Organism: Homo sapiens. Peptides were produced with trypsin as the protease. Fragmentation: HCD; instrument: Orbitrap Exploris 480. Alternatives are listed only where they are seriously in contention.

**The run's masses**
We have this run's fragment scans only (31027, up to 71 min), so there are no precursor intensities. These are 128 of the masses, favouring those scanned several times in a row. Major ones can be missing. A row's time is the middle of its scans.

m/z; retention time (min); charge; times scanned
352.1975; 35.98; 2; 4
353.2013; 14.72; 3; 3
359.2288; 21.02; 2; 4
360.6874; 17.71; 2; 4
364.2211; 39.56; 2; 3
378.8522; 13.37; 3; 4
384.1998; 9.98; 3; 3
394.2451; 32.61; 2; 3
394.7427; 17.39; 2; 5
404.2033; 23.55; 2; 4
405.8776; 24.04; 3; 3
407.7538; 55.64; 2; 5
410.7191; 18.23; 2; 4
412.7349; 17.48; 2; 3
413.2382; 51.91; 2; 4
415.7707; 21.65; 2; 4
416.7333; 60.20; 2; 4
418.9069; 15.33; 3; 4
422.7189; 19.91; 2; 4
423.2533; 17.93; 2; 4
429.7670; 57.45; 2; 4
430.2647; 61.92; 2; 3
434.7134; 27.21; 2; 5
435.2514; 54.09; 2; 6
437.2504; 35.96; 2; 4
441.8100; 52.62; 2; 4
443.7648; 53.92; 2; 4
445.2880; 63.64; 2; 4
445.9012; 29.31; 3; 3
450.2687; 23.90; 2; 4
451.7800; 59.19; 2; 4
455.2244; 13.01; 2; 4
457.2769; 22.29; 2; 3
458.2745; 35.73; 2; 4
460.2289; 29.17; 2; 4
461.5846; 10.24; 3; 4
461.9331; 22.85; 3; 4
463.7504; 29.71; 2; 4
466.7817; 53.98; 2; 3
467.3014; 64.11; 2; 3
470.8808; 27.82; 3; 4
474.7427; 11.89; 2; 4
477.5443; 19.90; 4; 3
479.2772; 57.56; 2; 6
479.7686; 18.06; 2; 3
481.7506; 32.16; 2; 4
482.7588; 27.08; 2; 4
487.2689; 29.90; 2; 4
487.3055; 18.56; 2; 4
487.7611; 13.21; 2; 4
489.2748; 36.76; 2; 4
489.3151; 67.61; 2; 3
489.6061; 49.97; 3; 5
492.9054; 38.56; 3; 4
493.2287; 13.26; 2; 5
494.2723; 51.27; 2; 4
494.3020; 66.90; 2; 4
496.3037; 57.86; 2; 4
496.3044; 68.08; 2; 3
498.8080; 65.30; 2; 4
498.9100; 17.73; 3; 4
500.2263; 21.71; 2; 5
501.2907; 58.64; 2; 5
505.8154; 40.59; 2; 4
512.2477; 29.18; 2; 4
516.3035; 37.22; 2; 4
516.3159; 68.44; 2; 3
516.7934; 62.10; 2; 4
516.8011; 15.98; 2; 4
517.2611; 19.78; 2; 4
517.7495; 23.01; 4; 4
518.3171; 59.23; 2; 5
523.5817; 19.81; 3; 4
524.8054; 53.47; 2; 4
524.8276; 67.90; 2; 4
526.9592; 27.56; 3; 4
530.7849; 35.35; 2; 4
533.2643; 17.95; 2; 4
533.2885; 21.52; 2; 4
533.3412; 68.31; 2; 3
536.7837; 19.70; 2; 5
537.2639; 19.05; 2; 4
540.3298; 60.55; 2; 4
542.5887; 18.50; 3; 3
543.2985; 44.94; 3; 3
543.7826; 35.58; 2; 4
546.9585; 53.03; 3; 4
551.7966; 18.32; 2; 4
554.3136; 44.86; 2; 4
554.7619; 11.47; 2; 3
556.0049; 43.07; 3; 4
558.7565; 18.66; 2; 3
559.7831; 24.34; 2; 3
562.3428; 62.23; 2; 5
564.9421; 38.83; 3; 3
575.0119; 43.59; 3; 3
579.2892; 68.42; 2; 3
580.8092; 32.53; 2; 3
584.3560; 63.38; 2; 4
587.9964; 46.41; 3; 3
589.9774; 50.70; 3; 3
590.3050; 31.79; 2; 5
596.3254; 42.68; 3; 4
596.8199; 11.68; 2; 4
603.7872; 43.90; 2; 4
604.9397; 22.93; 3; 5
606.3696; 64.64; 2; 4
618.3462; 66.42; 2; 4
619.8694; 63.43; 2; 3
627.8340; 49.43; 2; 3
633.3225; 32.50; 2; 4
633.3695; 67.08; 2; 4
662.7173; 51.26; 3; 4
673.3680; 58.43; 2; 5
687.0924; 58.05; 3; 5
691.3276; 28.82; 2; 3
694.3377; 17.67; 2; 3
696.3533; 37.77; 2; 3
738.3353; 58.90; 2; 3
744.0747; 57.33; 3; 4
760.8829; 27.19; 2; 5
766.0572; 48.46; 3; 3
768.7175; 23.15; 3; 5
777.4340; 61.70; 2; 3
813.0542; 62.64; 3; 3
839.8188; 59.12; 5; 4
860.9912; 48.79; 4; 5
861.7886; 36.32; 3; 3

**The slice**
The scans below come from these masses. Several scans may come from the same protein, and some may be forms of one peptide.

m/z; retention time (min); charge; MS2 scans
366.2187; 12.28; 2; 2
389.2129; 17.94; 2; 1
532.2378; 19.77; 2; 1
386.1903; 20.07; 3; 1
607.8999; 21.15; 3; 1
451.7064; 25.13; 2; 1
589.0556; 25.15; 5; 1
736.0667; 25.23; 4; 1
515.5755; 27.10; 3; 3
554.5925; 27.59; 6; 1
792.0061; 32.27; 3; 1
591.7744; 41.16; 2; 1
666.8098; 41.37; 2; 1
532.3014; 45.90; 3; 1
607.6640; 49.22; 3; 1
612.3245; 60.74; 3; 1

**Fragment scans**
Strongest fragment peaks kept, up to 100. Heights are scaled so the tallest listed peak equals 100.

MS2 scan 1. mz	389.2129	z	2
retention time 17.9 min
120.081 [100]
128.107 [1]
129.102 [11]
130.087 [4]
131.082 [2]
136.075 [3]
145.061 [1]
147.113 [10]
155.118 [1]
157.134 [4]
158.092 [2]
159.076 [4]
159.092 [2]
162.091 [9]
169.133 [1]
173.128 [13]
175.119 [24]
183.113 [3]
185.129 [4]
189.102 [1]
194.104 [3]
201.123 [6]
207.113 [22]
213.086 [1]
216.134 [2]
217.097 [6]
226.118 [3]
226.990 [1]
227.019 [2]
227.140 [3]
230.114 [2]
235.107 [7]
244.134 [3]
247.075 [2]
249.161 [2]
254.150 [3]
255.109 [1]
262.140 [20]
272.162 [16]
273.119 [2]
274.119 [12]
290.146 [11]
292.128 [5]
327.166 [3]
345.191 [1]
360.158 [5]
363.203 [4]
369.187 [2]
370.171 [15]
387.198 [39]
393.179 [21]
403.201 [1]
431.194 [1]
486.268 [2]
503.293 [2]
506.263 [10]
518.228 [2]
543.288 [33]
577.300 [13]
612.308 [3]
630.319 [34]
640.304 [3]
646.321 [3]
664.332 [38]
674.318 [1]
Peak identities: y1 at 147.11 | y2 at 262.14 | y3 at 393.18 | y4 at 506.26 | y5 at 577.30 | y6 at 664.33 | b2 at 201.12 | b3 at 272.16 | y1-H2O at 129.10 | y1-NH3 at 130.09 | y6-H2O at 646.32 | b2-H2O at 183.11 | b3-H2O at 254.15 | a2 at 173.13 | internal-LMD at 360.16 | internal-SALM at 403.20 | internal-ALMD at 431.19
Best match: ISALMDK (confident)
Source protein: Charged multivesicular body protein 1b (CHMP1B, Q7LBR1)
Apparently also in the isolation window: FSGVPDR (2+), giving y1 at 175.12 | b2 at 235.11 | y2 at 290.15 | b3 at 292.13 | y3 at 387.20 | y4 at 486.27 | y5 at 543.29 | y6 at 630.32

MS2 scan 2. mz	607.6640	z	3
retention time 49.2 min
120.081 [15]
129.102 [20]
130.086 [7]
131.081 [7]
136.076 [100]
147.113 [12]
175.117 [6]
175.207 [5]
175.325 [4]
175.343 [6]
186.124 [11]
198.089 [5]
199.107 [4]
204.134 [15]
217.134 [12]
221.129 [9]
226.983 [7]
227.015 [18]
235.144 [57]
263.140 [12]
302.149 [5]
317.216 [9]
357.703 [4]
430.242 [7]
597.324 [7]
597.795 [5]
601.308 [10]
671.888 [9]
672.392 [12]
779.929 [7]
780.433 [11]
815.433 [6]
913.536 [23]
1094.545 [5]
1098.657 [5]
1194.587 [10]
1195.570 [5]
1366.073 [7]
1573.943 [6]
Peak identities: y1 at 147.11 | y2 at 204.13 | y3 at 317.22 | y9 at 913.54 | y11 at 1098.66 | y13^2 at 671.89 | y15^2 at 779.93 | b2 at 263.14 | y1-H2O at 129.10 | y1-NH3 at 130.09 | y2-H2O at 186.12 | a2 at 235.14 | internal-TP at 199.11 | internal-PFG at 302.15 | internal-PFGK at 430.24 | internal-PSDALI at 597.32 | imm. F at 120.08 | imm. Y at 136.08 | y13^2 13C at 672.39 | y15^2 13C at 780.43
Best match: YVDTPFGKPSDALILGK (fairly confident)
Source protein: S-methyl-5'-thioadenosine phosphorylase (MTAP, Q13126)

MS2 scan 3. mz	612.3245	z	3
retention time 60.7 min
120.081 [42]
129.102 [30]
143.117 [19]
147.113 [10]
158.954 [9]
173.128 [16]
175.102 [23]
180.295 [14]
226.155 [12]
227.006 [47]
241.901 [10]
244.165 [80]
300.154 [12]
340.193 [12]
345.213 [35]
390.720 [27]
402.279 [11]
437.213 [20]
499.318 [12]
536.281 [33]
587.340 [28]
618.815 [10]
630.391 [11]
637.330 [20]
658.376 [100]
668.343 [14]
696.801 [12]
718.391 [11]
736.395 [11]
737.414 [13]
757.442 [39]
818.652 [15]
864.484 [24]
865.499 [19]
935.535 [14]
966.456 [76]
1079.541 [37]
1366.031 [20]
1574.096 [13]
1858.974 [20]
Peak identities: no assignments
Best match: unidentified

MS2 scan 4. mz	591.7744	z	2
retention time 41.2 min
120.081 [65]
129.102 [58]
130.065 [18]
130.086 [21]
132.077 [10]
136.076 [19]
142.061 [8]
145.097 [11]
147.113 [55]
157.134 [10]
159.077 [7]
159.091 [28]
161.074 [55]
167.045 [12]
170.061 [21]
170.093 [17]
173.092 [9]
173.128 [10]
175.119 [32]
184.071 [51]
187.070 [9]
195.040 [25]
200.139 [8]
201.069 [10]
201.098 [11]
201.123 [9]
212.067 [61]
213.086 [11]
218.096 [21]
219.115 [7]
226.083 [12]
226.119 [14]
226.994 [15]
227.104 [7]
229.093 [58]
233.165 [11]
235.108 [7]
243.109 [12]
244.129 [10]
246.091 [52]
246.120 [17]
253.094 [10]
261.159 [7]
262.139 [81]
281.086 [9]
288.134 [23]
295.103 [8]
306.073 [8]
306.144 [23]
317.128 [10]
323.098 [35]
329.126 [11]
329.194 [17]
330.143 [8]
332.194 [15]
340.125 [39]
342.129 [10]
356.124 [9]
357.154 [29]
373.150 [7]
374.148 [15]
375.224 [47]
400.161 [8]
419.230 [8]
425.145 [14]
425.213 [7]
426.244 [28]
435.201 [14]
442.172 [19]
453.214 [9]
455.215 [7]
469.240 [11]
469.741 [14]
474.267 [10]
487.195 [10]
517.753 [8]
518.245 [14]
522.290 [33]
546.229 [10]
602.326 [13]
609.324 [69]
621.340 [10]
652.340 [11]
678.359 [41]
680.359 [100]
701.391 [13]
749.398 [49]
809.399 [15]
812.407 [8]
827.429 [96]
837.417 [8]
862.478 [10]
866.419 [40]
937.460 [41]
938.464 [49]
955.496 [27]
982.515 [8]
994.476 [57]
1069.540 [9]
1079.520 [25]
Peak identities: y1 at 175.12 | y4 at 474.27 | y5 at 621.34 | y6 at 678.36 | y7 at 809.40 | y8 at 866.42 | y9 at 937.46 | y10 at 994.48 | b2 at 246.09 | b3 at 317.13 | b4 at 374.15 | a1 at 161.07 | a2 at 218.10 | imm. F at 120.08 | y9 13C at 938.46
Best match: [Carbamidomethyl]-MGAGMGFGLER (fairly confident)
Source protein: Heterogeneous nuclear ribonucleoprotein M (HNRNPM, P52272)

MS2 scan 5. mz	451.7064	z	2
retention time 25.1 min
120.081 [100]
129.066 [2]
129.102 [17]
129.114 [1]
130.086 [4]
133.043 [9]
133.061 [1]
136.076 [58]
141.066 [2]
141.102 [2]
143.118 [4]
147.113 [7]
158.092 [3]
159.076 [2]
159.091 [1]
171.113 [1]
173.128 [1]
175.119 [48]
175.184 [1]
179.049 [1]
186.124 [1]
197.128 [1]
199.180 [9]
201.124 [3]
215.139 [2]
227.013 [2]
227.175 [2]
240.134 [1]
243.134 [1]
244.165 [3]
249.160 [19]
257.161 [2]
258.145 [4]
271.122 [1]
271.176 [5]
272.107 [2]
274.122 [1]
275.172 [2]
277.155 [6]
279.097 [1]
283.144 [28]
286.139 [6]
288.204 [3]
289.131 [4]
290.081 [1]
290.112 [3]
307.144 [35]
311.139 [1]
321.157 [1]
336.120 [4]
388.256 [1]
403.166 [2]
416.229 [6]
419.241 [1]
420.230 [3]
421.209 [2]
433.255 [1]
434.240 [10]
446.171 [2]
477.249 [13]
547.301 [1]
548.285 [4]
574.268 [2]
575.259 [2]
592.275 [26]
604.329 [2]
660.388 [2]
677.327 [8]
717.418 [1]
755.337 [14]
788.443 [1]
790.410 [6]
Peak identities: y1 at 147.11 | y2 at 307.14 | y3 at 420.23 | y4 at 477.25 | y5 at 592.28 | y6 at 755.34 | b2 at 311.14 | y1-H2O at 129.10 | y1-NH3 at 130.09 | y2-H2O at 289.13 | y5-H2O at 574.27 | a2 at 283.14 | internal-GI-CO at 143.12 | internal-GI at 171.11 | internal-IC[Carbamidomethyl] at 274.12 | internal-YD at 279.10 | internal-DGI at 286.14 | internal-YDG at 336.12 | internal-DGIC[Carbamidomethyl] at 446.17 | imm. F at 120.08 | imm. C(cam) at 133.04 | imm. Y at 136.08
Best match: FYDGIC[Carbamidomethyl]K (confident)
Source protein: Menin (MEN1, O00255)

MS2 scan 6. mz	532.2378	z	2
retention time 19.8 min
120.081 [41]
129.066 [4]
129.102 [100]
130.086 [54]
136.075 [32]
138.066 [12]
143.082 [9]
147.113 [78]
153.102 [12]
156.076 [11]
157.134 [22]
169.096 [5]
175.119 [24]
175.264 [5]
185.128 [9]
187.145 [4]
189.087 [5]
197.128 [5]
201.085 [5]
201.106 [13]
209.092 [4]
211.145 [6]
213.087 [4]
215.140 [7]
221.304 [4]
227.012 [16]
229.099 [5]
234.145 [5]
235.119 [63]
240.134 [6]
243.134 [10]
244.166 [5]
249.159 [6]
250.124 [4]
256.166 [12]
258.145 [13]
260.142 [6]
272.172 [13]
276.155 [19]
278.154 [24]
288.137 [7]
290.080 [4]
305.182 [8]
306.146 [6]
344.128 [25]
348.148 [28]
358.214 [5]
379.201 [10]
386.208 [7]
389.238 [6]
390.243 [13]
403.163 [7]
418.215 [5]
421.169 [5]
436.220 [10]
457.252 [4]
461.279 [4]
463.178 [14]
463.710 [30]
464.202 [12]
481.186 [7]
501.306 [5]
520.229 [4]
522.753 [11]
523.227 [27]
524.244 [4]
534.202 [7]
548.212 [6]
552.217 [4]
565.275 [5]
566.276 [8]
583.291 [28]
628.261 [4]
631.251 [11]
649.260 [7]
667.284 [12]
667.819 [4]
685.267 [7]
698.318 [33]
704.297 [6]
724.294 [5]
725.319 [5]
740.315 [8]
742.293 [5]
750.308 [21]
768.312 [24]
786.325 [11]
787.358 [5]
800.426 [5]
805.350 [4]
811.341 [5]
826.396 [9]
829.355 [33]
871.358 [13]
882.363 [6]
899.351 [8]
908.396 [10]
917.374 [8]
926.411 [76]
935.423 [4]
Peak identities: y1 at 147.11 | y2 at 278.15 | y3 at 379.20 | y4 at 436.22 | y5 at 583.29 | y6 at 698.32 | y7 at 829.36 | y8 at 926.41 | y8^2 at 463.71 | b2 at 235.12 | b4 at 481.19 | b5 at 628.26 | b6 at 685.27 | b7 at 786.33 | b8 at 917.37 | y1-H2O at 129.10 | y1-NH3 at 130.09 | y2-H2O at 260.14 | y4-H2O at 418.22 | y5-H2O at 565.28 | y7-H2O at 811.34 | y8-H2O at 908.40 | b3-H2O at 348.15 | b4-H2O at 463.18 | b7-H2O at 768.31 | b8-H2O at 899.35 | p-H2O^2 at 523.23 | internal-PM-CO at 201.11 | internal-PM at 229.10 | internal-FGT at 306.15 | internal-PMD at 344.13 | internal-DFGT at 421.17 | imm. F at 120.08
Best match: HPMDFGTMK (confident)
Source protein: Bromodomain-containing protein 9 (BRD9, Q9H8M2)

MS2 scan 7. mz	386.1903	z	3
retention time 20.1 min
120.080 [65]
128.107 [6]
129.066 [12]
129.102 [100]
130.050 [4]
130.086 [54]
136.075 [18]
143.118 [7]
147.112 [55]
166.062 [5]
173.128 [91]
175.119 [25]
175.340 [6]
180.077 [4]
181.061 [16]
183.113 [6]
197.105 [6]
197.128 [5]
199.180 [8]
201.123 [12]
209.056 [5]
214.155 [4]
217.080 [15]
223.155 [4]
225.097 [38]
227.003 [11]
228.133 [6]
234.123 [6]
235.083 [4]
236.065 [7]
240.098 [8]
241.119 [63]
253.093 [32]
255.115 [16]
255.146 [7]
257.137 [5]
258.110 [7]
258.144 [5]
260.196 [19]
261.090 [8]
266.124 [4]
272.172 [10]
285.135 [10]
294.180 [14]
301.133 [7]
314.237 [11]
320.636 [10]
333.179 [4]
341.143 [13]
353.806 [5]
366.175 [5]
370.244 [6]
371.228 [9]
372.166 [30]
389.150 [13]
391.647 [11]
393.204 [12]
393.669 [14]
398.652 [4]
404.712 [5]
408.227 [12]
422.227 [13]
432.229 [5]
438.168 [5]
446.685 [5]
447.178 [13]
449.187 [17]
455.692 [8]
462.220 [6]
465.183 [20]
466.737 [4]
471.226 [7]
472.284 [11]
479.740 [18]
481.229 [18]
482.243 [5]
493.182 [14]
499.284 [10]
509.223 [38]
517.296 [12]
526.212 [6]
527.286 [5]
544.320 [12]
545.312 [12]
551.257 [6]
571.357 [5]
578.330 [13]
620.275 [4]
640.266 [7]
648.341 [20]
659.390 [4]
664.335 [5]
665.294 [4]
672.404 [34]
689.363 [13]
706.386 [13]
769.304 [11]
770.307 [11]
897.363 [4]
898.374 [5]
Peak identities: y1 at 147.11 | y2 at 260.20 | y4 at 517.30 | y5 at 664.34 | b5 at 640.27 | b6 at 769.30 | b7 at 897.36 | y1-H2O at 129.10 | y1-NH3 at 130.09 | y3-H2O at 370.24 | y3-NH3 at 371.23 | y4-H2O at 499.28 | imm. Y at 136.08
Best match: LYSEM[Oxidation]EQLK (fairly confident)
Source protein: SHC SH2 domain-binding protein 1 (SHCBP1, Q8NEM2)

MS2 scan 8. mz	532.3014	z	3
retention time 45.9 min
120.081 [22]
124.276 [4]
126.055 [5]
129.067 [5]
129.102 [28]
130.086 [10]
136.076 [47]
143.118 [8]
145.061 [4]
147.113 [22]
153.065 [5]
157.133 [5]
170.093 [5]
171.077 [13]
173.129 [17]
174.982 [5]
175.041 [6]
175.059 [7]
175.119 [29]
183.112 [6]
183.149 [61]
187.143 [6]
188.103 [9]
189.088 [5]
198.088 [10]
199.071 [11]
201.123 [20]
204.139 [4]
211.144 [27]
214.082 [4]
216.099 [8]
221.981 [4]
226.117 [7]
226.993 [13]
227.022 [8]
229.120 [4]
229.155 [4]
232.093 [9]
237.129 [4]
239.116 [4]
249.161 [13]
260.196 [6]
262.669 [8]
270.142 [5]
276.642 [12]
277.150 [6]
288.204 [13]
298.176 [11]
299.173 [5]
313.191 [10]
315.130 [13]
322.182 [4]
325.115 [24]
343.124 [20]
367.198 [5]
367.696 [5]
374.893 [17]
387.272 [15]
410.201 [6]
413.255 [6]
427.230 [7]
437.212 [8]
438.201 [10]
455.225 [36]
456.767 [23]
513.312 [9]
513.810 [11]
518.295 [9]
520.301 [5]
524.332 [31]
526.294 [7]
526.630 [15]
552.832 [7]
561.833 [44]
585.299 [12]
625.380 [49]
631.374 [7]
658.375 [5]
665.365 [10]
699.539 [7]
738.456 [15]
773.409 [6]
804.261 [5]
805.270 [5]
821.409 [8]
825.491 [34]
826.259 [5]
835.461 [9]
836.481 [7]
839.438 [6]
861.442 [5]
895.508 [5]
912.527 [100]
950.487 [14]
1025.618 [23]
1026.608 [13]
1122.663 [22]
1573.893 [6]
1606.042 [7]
Peak identities: y1 at 175.12 | y2 at 288.20 | y3 at 387.27 | y4 at 524.33 | y4^2 at 262.67 | y5 at 625.38 | y5^2 at 313.19 | y6 at 738.46 | y7 at 825.49 | y7^2 at 413.26 | y8 at 912.53 | y8^2 at 456.77 | y9 at 1025.62 | y9^2 at 513.31 | y10 at 1122.66 | y10^2 at 561.83 | b2 at 216.10 | y8-NH3 at 895.51 | y10-H2O^2 at 552.83 | b2-H2O at 198.09 | b2-NH3 at 199.07 | b4-NH3 at 343.12 | b5-H2O at 455.23 | b7-H2O at 665.37 | b9-H2O at 839.44 | a2 at 188.10 | p-H2O^3 at 526.29 | p-NH3^3 at 526.63 | internal-SG at 145.06 | internal-SL-CO at 173.13 | internal-SL-H2O at 183.11 | internal-LP-CO at 183.15 | internal-SL at 201.12 | internal-LP at 211.14 | internal-SGS-H2O at 214.08 | internal-SGS at 232.09 | internal-TH at 239.12 | internal-SLP at 298.18 | y9^2 13C at 513.81
Best match: QSGSLPLSSLTHVLR (confident)
Source protein: Origin recognition complex subunit 2 (ORC2, Q13416)

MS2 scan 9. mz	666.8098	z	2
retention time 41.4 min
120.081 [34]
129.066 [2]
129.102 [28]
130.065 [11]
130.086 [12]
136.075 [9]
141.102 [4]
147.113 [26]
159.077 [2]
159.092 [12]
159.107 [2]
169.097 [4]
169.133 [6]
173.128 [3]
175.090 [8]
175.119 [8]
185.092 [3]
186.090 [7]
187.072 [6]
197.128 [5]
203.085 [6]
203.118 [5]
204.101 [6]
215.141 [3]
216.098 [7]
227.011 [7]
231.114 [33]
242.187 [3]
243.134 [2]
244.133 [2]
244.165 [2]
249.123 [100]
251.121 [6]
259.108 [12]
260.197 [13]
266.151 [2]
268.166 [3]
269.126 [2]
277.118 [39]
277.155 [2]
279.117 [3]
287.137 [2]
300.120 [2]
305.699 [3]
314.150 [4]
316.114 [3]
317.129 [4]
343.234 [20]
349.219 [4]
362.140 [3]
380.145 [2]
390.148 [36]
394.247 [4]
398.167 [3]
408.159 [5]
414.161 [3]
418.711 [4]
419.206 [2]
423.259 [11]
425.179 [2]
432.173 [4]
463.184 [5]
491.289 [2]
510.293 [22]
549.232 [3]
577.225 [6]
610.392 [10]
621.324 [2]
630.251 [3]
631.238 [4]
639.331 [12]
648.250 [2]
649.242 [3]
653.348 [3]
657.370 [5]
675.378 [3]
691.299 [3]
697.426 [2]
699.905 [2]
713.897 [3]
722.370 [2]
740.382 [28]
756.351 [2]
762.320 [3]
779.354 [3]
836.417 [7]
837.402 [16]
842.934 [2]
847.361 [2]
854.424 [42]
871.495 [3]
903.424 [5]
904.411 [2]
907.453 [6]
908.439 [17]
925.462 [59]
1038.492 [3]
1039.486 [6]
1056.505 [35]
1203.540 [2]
Peak identities: y1 at 147.11 | y2 at 260.20 | y3 at 423.26 | y4 at 510.29 | y5 at 639.33 | y6 at 740.38 | y7 at 854.42 | y8 at 925.46 | y9 at 1056.51 | b2 at 277.12 | b3 at 408.16 | y1-H2O at 129.10 | y1-NH3 at 130.09 | y2-H2O at 242.19 | y5-H2O at 621.32 | y6-H2O at 722.37 | y7-H2O at 836.42 | y7-NH3 at 837.40 | y7-H2O^2 at 418.71 | y7-NH3^2 at 419.21 | y8-H2O at 907.45 | y8-NH3 at 908.44 | y9-H2O at 1038.49 | y9-NH3 at 1039.49 | b2-H2O at 259.11 | b3-H2O at 390.15 | a2 at 249.12 | internal-MA-CO at 175.09 | internal-MA at 203.09 | internal-NT at 216.10 | internal-FM-CO at 251.12 | internal-ANT-H2O at 269.13 | internal-YL at 277.16 | internal-FM at 279.12 | internal-ANT at 287.14 | internal-MAN at 317.13 | internal-ESY at 380.15 | internal-NTES at 432.17 | imm. F at 120.08 | imm. Y at 136.08
Best match: EFMANTESYLK (confident)
Source protein: DNA replication complex GINS protein SLD5 (GINS4, Q9BRT9)

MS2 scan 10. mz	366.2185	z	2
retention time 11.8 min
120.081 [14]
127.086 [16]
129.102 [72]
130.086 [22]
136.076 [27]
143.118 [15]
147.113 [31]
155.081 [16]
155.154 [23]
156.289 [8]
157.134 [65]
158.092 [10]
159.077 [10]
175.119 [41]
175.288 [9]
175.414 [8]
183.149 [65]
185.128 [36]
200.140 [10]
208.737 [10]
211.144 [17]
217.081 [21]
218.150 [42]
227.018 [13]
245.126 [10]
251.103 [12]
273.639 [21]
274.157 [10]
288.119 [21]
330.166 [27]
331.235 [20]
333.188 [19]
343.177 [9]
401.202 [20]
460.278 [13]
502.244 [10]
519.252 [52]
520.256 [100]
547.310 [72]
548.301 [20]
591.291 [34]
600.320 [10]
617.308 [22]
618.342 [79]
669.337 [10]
Peak identities: y1 at 147.11 | y2 at 218.15 | y3 at 331.24 | y4 at 460.28 | y5 at 547.31 | y5^2 at 274.16 | y6 at 618.34 | b2 at 185.13 | b4 at 401.20 | y1-H2O at 129.10 | y1-NH3 at 130.09 | y2-H2O at 200.14 | a2 at 157.13 | internal-ASE at 288.12 | internal-SEL at 330.17
Best match: LASELAK (fairly confident)
Source protein: Origin recognition complex subunit 2 (ORC2, Q13416) (or a close relative)

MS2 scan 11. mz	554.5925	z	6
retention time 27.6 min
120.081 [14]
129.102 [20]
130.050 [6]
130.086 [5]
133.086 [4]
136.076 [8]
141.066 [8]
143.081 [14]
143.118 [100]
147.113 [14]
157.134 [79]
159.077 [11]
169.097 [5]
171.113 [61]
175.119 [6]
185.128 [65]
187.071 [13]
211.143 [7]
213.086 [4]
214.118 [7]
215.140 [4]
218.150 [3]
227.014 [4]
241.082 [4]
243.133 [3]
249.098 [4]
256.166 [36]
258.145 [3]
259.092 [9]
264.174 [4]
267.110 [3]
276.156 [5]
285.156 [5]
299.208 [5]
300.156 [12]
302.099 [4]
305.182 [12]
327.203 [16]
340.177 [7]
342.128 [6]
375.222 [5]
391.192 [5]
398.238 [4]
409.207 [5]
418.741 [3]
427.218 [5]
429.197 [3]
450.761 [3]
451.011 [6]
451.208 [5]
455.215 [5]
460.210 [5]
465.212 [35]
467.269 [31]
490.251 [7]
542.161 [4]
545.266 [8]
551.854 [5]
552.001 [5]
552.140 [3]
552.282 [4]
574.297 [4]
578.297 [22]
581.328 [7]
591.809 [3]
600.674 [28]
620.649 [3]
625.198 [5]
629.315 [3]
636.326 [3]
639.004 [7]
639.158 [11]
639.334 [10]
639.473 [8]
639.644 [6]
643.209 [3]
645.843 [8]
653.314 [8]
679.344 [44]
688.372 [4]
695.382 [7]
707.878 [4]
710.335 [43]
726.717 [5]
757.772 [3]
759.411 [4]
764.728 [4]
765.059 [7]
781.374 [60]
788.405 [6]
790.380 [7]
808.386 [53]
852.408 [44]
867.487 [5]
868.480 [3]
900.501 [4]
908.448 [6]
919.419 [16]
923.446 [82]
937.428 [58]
Peak identities: y1 at 175.12 | y4^2 at 264.17 | y7^2 at 418.74 | y8^2 at 467.27 | y10^2 at 581.33 | y11^2 at 645.84 | y12^2 at 695.38 | y13^2 at 759.41 | y16^2 at 900.50 | y16^3 at 600.67 | y20^3 at 764.73 | y21^3 at 788.41 | b2 at 267.11 | b4 at 542.16 | b5 at 643.21 | b2-H2O at 249.10 | b5-H2O at 625.20 | imm. F at 120.08 | y20^3 13C at 765.06
Best match: EHC[Carbamidomethyl]DTEGEADDFDPGKKVEVEPPPDRPVR isolated at M+2 (fairly confident)
Source protein: Bromodomain-containing protein 9 (BRD9, Q9H8M2)

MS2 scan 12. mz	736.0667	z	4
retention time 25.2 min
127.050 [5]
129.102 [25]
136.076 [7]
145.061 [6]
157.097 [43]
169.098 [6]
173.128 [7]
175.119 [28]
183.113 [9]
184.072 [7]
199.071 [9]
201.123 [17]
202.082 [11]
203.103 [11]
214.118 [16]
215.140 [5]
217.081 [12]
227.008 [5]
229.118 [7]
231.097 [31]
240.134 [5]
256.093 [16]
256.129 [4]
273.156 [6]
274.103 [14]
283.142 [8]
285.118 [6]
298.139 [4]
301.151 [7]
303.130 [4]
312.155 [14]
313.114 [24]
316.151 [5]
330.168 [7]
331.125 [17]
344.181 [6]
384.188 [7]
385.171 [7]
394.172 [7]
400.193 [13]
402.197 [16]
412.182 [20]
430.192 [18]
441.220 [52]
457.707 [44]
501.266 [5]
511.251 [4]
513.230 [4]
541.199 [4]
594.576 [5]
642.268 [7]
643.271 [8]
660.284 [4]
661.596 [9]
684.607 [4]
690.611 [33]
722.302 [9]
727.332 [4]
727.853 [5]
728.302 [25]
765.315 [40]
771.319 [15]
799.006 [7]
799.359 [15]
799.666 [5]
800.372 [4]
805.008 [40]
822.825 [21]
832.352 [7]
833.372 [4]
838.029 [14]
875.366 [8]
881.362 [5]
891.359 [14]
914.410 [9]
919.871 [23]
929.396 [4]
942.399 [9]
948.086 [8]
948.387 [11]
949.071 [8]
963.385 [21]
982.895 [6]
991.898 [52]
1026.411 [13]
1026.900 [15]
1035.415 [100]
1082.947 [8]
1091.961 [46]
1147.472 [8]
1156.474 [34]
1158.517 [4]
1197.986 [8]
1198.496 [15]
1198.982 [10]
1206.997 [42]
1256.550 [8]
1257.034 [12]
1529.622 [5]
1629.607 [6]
Peak identities: y1 at 175.12 | y3 at 441.22 | y5 at 643.27 | y6^2 at 400.19 | y7 at 914.41 | y7^2 at 457.71 | y12 at 1529.62 | y12^2 at 765.32 | y13^2 at 822.83 | y14^2 at 891.36 | y14^3 at 594.58 | y15^2 at 919.87 | y16^2 at 963.39 | y17^2 at 991.90 | y17^3 at 661.60 | y18^2 at 1035.42 | y18^3 at 690.61 | y19^2 at 1091.96 | y19^3 at 728.30 | y20^2 at 1156.47 | y20^3 at 771.32 | y21^2 at 1207.00 | y21^3 at 805.01 | y22^3 at 838.03 | b2 at 157.10 | b3 at 214.12 | b4 at 301.15 | b5 at 430.19 | y17-H2O^2 at 982.90 | y18-H2O^2 at 1026.41 | y18-NH3^2 at 1026.90 | y19-H2O^2 at 1082.95 | y20-H2O^2 at 1147.47 | y21-H2O^2 at 1197.99 | y21-NH3^2 at 1198.50 | b4-H2O at 283.14 | b5-H2O at 412.18 | b6-H2O at 511.25 | a2 at 129.10 | a4 at 273.16 | a5 at 402.20 | internal-GS-H2O at 127.05 | internal-GS at 145.06 | internal-VT-CO at 173.13 | internal-VT-H2O at 183.11 | internal-GGS-H2O at 184.07 | internal-SE-H2O at 199.07 | internal-VT at 201.12 | internal-GGS at 202.08 | internal-TE-CO at 203.10 | internal-SE at 217.08 | internal-EV at 229.12 | internal-TE at 231.10 | internal-GSE-H2O at 256.09 | internal-GSE at 274.10 | internal-SEV-H2O at 298.14 | internal-EVT-H2O at 312.16 | internal-SEV at 316.15 | internal-EVT at 330.17 | internal-GGSE at 331.13 | internal-TEL at 344.18 | imm. Y at 136.08
Best match: VGGSEVTELSGSGHDSSYYDDRSDHER (confident)
Source protein: Bromodomain-containing protein 9 (BRD9, Q9H8M2)

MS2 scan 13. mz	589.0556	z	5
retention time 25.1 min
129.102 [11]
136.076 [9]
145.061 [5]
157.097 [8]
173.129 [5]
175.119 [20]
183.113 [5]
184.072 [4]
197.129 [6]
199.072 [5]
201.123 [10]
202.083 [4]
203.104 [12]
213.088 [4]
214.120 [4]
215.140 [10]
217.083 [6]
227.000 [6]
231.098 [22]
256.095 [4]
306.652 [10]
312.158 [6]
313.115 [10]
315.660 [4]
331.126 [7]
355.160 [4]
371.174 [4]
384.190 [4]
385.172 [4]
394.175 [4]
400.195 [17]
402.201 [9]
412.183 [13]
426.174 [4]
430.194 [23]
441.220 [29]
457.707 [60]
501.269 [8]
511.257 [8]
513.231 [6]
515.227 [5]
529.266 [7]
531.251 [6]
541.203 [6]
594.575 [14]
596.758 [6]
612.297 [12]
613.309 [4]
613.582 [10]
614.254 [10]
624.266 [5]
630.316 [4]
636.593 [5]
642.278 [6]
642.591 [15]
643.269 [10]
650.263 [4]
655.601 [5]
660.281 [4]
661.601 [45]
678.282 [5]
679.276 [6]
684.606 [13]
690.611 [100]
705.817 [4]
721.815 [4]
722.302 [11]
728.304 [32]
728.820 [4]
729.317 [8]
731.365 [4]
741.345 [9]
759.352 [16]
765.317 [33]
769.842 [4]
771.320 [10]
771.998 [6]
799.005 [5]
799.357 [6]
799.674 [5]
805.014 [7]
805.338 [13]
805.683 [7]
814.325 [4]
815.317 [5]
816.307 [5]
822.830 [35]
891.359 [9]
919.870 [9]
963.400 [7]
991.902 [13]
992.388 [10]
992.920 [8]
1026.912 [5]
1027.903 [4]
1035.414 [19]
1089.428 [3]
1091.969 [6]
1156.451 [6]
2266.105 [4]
Same neutral mass as scan 12, in a different charge state and at about the same time. Shared peaks include scan 12's y14^3, y15^2, y17^2, y17^3, y18^2, y18^3, y19^3 and y20^3.
Peak identities: y1 at 175.12 | y3 at 441.22 | y6^2 at 400.20 | y7^2 at 457.71 | y8^2 at 515.23 | y9^2 at 596.76 | y10^2 at 678.28 | y12^2 at 765.32 | y13^2 at 822.83 | y14^2 at 891.36 | y14^3 at 594.58 | y15^2 at 919.87 | y15^3 at 613.58 | y16^3 at 642.59 | y17^2 at 991.90 | y17^3 at 661.60 | y18^2 at 1035.41 | y18^3 at 690.61 | y19^3 at 728.30 | y20^3 at 771.32 | b2 at 157.10 | b3 at 214.12 | b5 at 430.19 | b6 at 529.27 | b7 at 630.32 | b8 at 759.35 | y13-NH3^2 at 814.33 | b5-H2O at 412.18 | b6-H2O at 511.26 | b7-H2O at 612.30 | b8-H2O at 741.35 | a2 at 129.10 | a5 at 402.20 | a6 at 501.27 | internal-GS at 145.06 | internal-VT-CO at 173.13 | internal-VT-H2O at 183.11 | internal-GGS-H2O at 184.07 | internal-SE-H2O at 199.07 | internal-VT at 201.12 | internal-GGS at 202.08 | internal-TE-CO at 203.10 | internal-TE-H2O at 213.09 | internal-SE at 217.08 | internal-TE at 231.10 | internal-GGSE at 331.13 | imm. Y at 136.08
Best match: VGGSEVTELSGSGHDSSYYDDRSDHER (confident)
Source protein: Bromodomain-containing protein 9 (BRD9, Q9H8M2)

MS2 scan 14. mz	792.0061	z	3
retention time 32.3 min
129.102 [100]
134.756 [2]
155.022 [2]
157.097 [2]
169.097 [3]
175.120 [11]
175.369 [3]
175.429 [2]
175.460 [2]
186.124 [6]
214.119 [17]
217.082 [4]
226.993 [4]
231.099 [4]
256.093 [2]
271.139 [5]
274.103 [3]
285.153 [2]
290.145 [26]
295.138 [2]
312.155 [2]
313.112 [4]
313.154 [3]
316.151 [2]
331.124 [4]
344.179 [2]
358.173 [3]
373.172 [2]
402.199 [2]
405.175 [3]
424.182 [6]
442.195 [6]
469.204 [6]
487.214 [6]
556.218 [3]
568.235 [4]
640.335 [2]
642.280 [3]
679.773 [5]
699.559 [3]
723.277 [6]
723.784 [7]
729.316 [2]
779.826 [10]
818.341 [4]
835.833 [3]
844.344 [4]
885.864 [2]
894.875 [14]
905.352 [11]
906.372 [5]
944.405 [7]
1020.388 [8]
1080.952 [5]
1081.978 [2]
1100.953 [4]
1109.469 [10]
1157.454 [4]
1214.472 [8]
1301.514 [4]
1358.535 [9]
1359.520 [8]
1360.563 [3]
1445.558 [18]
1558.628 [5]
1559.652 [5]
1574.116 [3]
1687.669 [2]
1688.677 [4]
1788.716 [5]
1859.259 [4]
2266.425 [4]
Peak identities: y1 at 175.12 | y2 at 290.15 | y3 at 405.18 | y4 at 568.24 | y6 at 818.34 | y7 at 905.35 | y8 at 1020.39 | y9 at 1157.45 | y10 at 1214.47 | y11 at 1301.51 | y12 at 1358.54 | y12^2 at 679.77 | y13 at 1445.56 | y13^2 at 723.28 | y14 at 1558.63 | y14^2 at 779.83 | y15 at 1687.67 | y15^2 at 844.34 | y16 at 1788.72 | y16^2 at 894.88 | y17^2 at 944.41 | y20^2 at 1080.95 | y21^2 at 1109.47 | b1 at 157.10 | b2 at 214.12 | b3 at 271.14 | b4 at 358.17 | b5 at 487.21 | y15-NH3^2 at 835.83 | y16-H2O^2 at 885.86 | y21-NH3^2 at 1100.95 | b5-H2O at 469.20 | a1 at 129.10 | a2 at 186.12 | internal-SE at 217.08 | internal-TE at 231.10 | internal-GSE-H2O at 256.09 | internal-GSE at 274.10 | internal-SEV at 316.15 | internal-GGSE at 331.12 | internal-TEL at 344.18 | internal-GSEV at 373.17 | y13^2 13C at 723.78 | y15 13C at 1688.68
Best match: [Carbamidomethyl]-VGGSEVTELSGSGHDSSYYDDR (leaning)
Source protein: Bromodomain-containing protein 9 (BRD9, Q9H8M2), if the peptide is right

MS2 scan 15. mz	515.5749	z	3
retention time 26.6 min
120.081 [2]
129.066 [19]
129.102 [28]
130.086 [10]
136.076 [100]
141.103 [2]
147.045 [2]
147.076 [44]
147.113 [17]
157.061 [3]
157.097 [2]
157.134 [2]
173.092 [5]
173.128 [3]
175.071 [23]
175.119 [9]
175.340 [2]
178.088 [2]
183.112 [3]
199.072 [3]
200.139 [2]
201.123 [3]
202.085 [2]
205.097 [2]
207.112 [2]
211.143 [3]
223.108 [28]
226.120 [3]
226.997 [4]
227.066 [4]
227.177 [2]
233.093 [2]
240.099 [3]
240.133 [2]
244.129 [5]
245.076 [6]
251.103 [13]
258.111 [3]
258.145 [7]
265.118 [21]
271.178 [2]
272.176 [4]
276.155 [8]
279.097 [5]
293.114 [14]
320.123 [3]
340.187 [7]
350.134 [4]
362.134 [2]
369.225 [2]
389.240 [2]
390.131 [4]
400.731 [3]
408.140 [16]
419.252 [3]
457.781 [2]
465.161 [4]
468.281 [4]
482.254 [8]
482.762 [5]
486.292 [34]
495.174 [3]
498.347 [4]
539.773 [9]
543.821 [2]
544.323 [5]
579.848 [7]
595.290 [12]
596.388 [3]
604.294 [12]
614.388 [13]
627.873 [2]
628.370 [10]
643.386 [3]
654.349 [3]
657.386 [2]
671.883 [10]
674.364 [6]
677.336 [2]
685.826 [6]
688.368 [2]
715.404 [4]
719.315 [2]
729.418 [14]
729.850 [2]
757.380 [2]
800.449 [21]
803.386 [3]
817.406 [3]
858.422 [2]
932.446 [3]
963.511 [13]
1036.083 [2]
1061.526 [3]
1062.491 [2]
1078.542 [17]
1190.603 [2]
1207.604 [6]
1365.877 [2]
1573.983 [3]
Peak identities: y1 at 147.11 | y2 at 276.16 | y3 at 389.24 | y4 at 486.29 | y5 at 614.39 | y6 at 729.42 | y7 at 800.45 | y7^2 at 400.73 | y8 at 963.51 | y8^2 at 482.25 | y9 at 1078.54 | y9^2 at 539.77 | y10^2 at 604.29 | y11^2 at 685.83 | b2 at 175.07 | y1-H2O at 129.10 | y1-NH3 at 130.09 | y2-H2O at 258.15 | y4-H2O at 468.28 | y9-NH3 at 1061.53 | y10-H2O^2 at 595.29 | b2-H2O at 157.06 | b3-H2O at 320.12 | a2 at 147.08 | internal-PL at 211.14 | internal-SY-CO at 223.11 | internal-ED-H2O at 227.07 | internal-SY-H2O at 233.09 | internal-DK at 244.13 | internal-ED at 245.08 | internal-SY at 251.10 | internal-YE-CO at 265.12 | internal-DY at 279.10 | internal-YE at 293.11 | internal-PLE at 340.19 | internal-DYA at 350.13 | internal-YED-H2O at 390.13 | internal-YED at 408.14 | internal-DYAD at 465.16 | internal-SYED at 495.17 | imm. Y at 136.08
Best match: SSYEDYADKPLEK (confident)
Source protein: Bromodomain-containing protein 9 (BRD9, Q9H8M2)

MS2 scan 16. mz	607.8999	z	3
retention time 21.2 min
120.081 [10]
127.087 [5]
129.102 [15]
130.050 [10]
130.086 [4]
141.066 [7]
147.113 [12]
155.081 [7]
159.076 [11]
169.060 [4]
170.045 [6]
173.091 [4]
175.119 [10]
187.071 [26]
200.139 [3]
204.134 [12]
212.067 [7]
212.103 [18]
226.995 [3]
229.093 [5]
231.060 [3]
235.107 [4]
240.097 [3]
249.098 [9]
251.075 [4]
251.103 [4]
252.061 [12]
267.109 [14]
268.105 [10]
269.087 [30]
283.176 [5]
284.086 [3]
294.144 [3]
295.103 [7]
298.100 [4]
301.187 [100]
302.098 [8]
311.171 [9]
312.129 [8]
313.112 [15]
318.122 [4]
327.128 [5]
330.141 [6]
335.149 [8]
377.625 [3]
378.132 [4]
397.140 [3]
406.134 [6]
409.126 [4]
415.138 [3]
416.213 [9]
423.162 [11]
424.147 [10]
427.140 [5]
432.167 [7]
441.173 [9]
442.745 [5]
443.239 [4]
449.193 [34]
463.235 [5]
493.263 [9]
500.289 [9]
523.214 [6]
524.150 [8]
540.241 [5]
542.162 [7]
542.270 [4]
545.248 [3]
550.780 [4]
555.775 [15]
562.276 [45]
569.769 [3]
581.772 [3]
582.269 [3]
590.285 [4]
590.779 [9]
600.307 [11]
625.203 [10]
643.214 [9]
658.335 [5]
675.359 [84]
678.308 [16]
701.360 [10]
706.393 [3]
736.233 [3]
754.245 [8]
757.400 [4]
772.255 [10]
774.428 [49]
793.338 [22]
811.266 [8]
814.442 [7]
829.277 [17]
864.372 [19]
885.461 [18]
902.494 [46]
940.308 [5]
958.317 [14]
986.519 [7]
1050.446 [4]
Peak identities: y1 at 147.11 | y2 at 204.13 | y3 at 301.19 | y4 at 416.21 | y6 at 678.31 | y7 at 793.34 | y8 at 864.37 | y10 at 1050.45 | b2 at 267.11 | b3 at 427.14 | b4 at 542.16 | b5 at 643.21 | b6 at 772.26 | b7 at 829.28 | b7^2 at 415.14 | b8 at 958.32 | y1-H2O at 129.10 | y1-NH3 at 130.09 | y3-H2O at 283.18 | b2-H2O at 249.10 | b3-H2O at 409.13 | b4-H2O at 524.15 | b5-H2O at 625.20 | b6-H2O at 754.25 | b6-H2O^2 at 377.63 | b7-H2O at 811.27 | b7-H2O^2 at 406.13 | b8-H2O at 940.31 | internal-ADD at 302.10 | internal-DDF at 378.13 | imm. F at 120.08
Best match: EHC[Carbamidomethyl]DTEGEADDFDPGK (confident)
Source protein: Bromodomain-containing protein 9 (BRD9, Q9H8M2)

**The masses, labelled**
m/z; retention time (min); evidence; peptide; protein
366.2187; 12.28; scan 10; LASELAK; ORC2 (or a close relative)
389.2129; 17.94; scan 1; ISALMDK; CHMP1B
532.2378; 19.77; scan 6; HPMDFGTMK; BRD9
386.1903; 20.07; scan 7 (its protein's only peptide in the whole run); LYSEM[Oxidation]EQLK; SHCBP1 (rests on one peptide)
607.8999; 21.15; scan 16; EHC[Carbamidomethyl]DTEGEADDFDPGK; BRD9
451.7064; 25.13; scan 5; FYDGIC[Carbamidomethyl]K; MEN1
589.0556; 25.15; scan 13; VGGSEVTELSGSGHDSSYYDDRSDHER; BRD9
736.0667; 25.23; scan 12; VGGSEVTELSGSGHDSSYYDDRSDHER; BRD9
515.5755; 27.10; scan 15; SSYEDYADKPLEK; BRD9
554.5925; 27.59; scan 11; EHC[Carbamidomethyl]DTEGEADDFDPGKKVEVEPPPDRPVR isolated at M+2; BRD9
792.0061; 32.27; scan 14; [Carbamidomethyl]-VGGSEVTELSGSGHDSSYYDDR (uncertain); BRD9, if the peptide is right
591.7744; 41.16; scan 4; [Carbamidomethyl]-MGAGMGFGLER; HNRNPM
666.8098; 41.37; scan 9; EFMANTESYLK; GINS4
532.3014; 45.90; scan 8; QSGSLPLSSLTHVLR; ORC2
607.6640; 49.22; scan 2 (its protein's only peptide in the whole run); YVDTPFGKPSDALILGK; MTAP (rests on one peptide)
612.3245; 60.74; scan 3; unknown; -

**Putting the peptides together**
- Scans 6, 11, 12, 13, 15 and 16: 5 peptides of Bromodomain-containing protein 9 (BRD9, Q9H8M2). These scans cover residues 14-26, 34-60, 99-127 and 179-187 of its 597 residues. Scan 14 may belong here too.
- Scans 8 and 10: 2 peptides of Origin recognition complex subunit 2 (ORC2, Q13416). These scans cover residues 109-115 and 468-482 of its 577 residues. 1 of the peptides could also come from a close relative.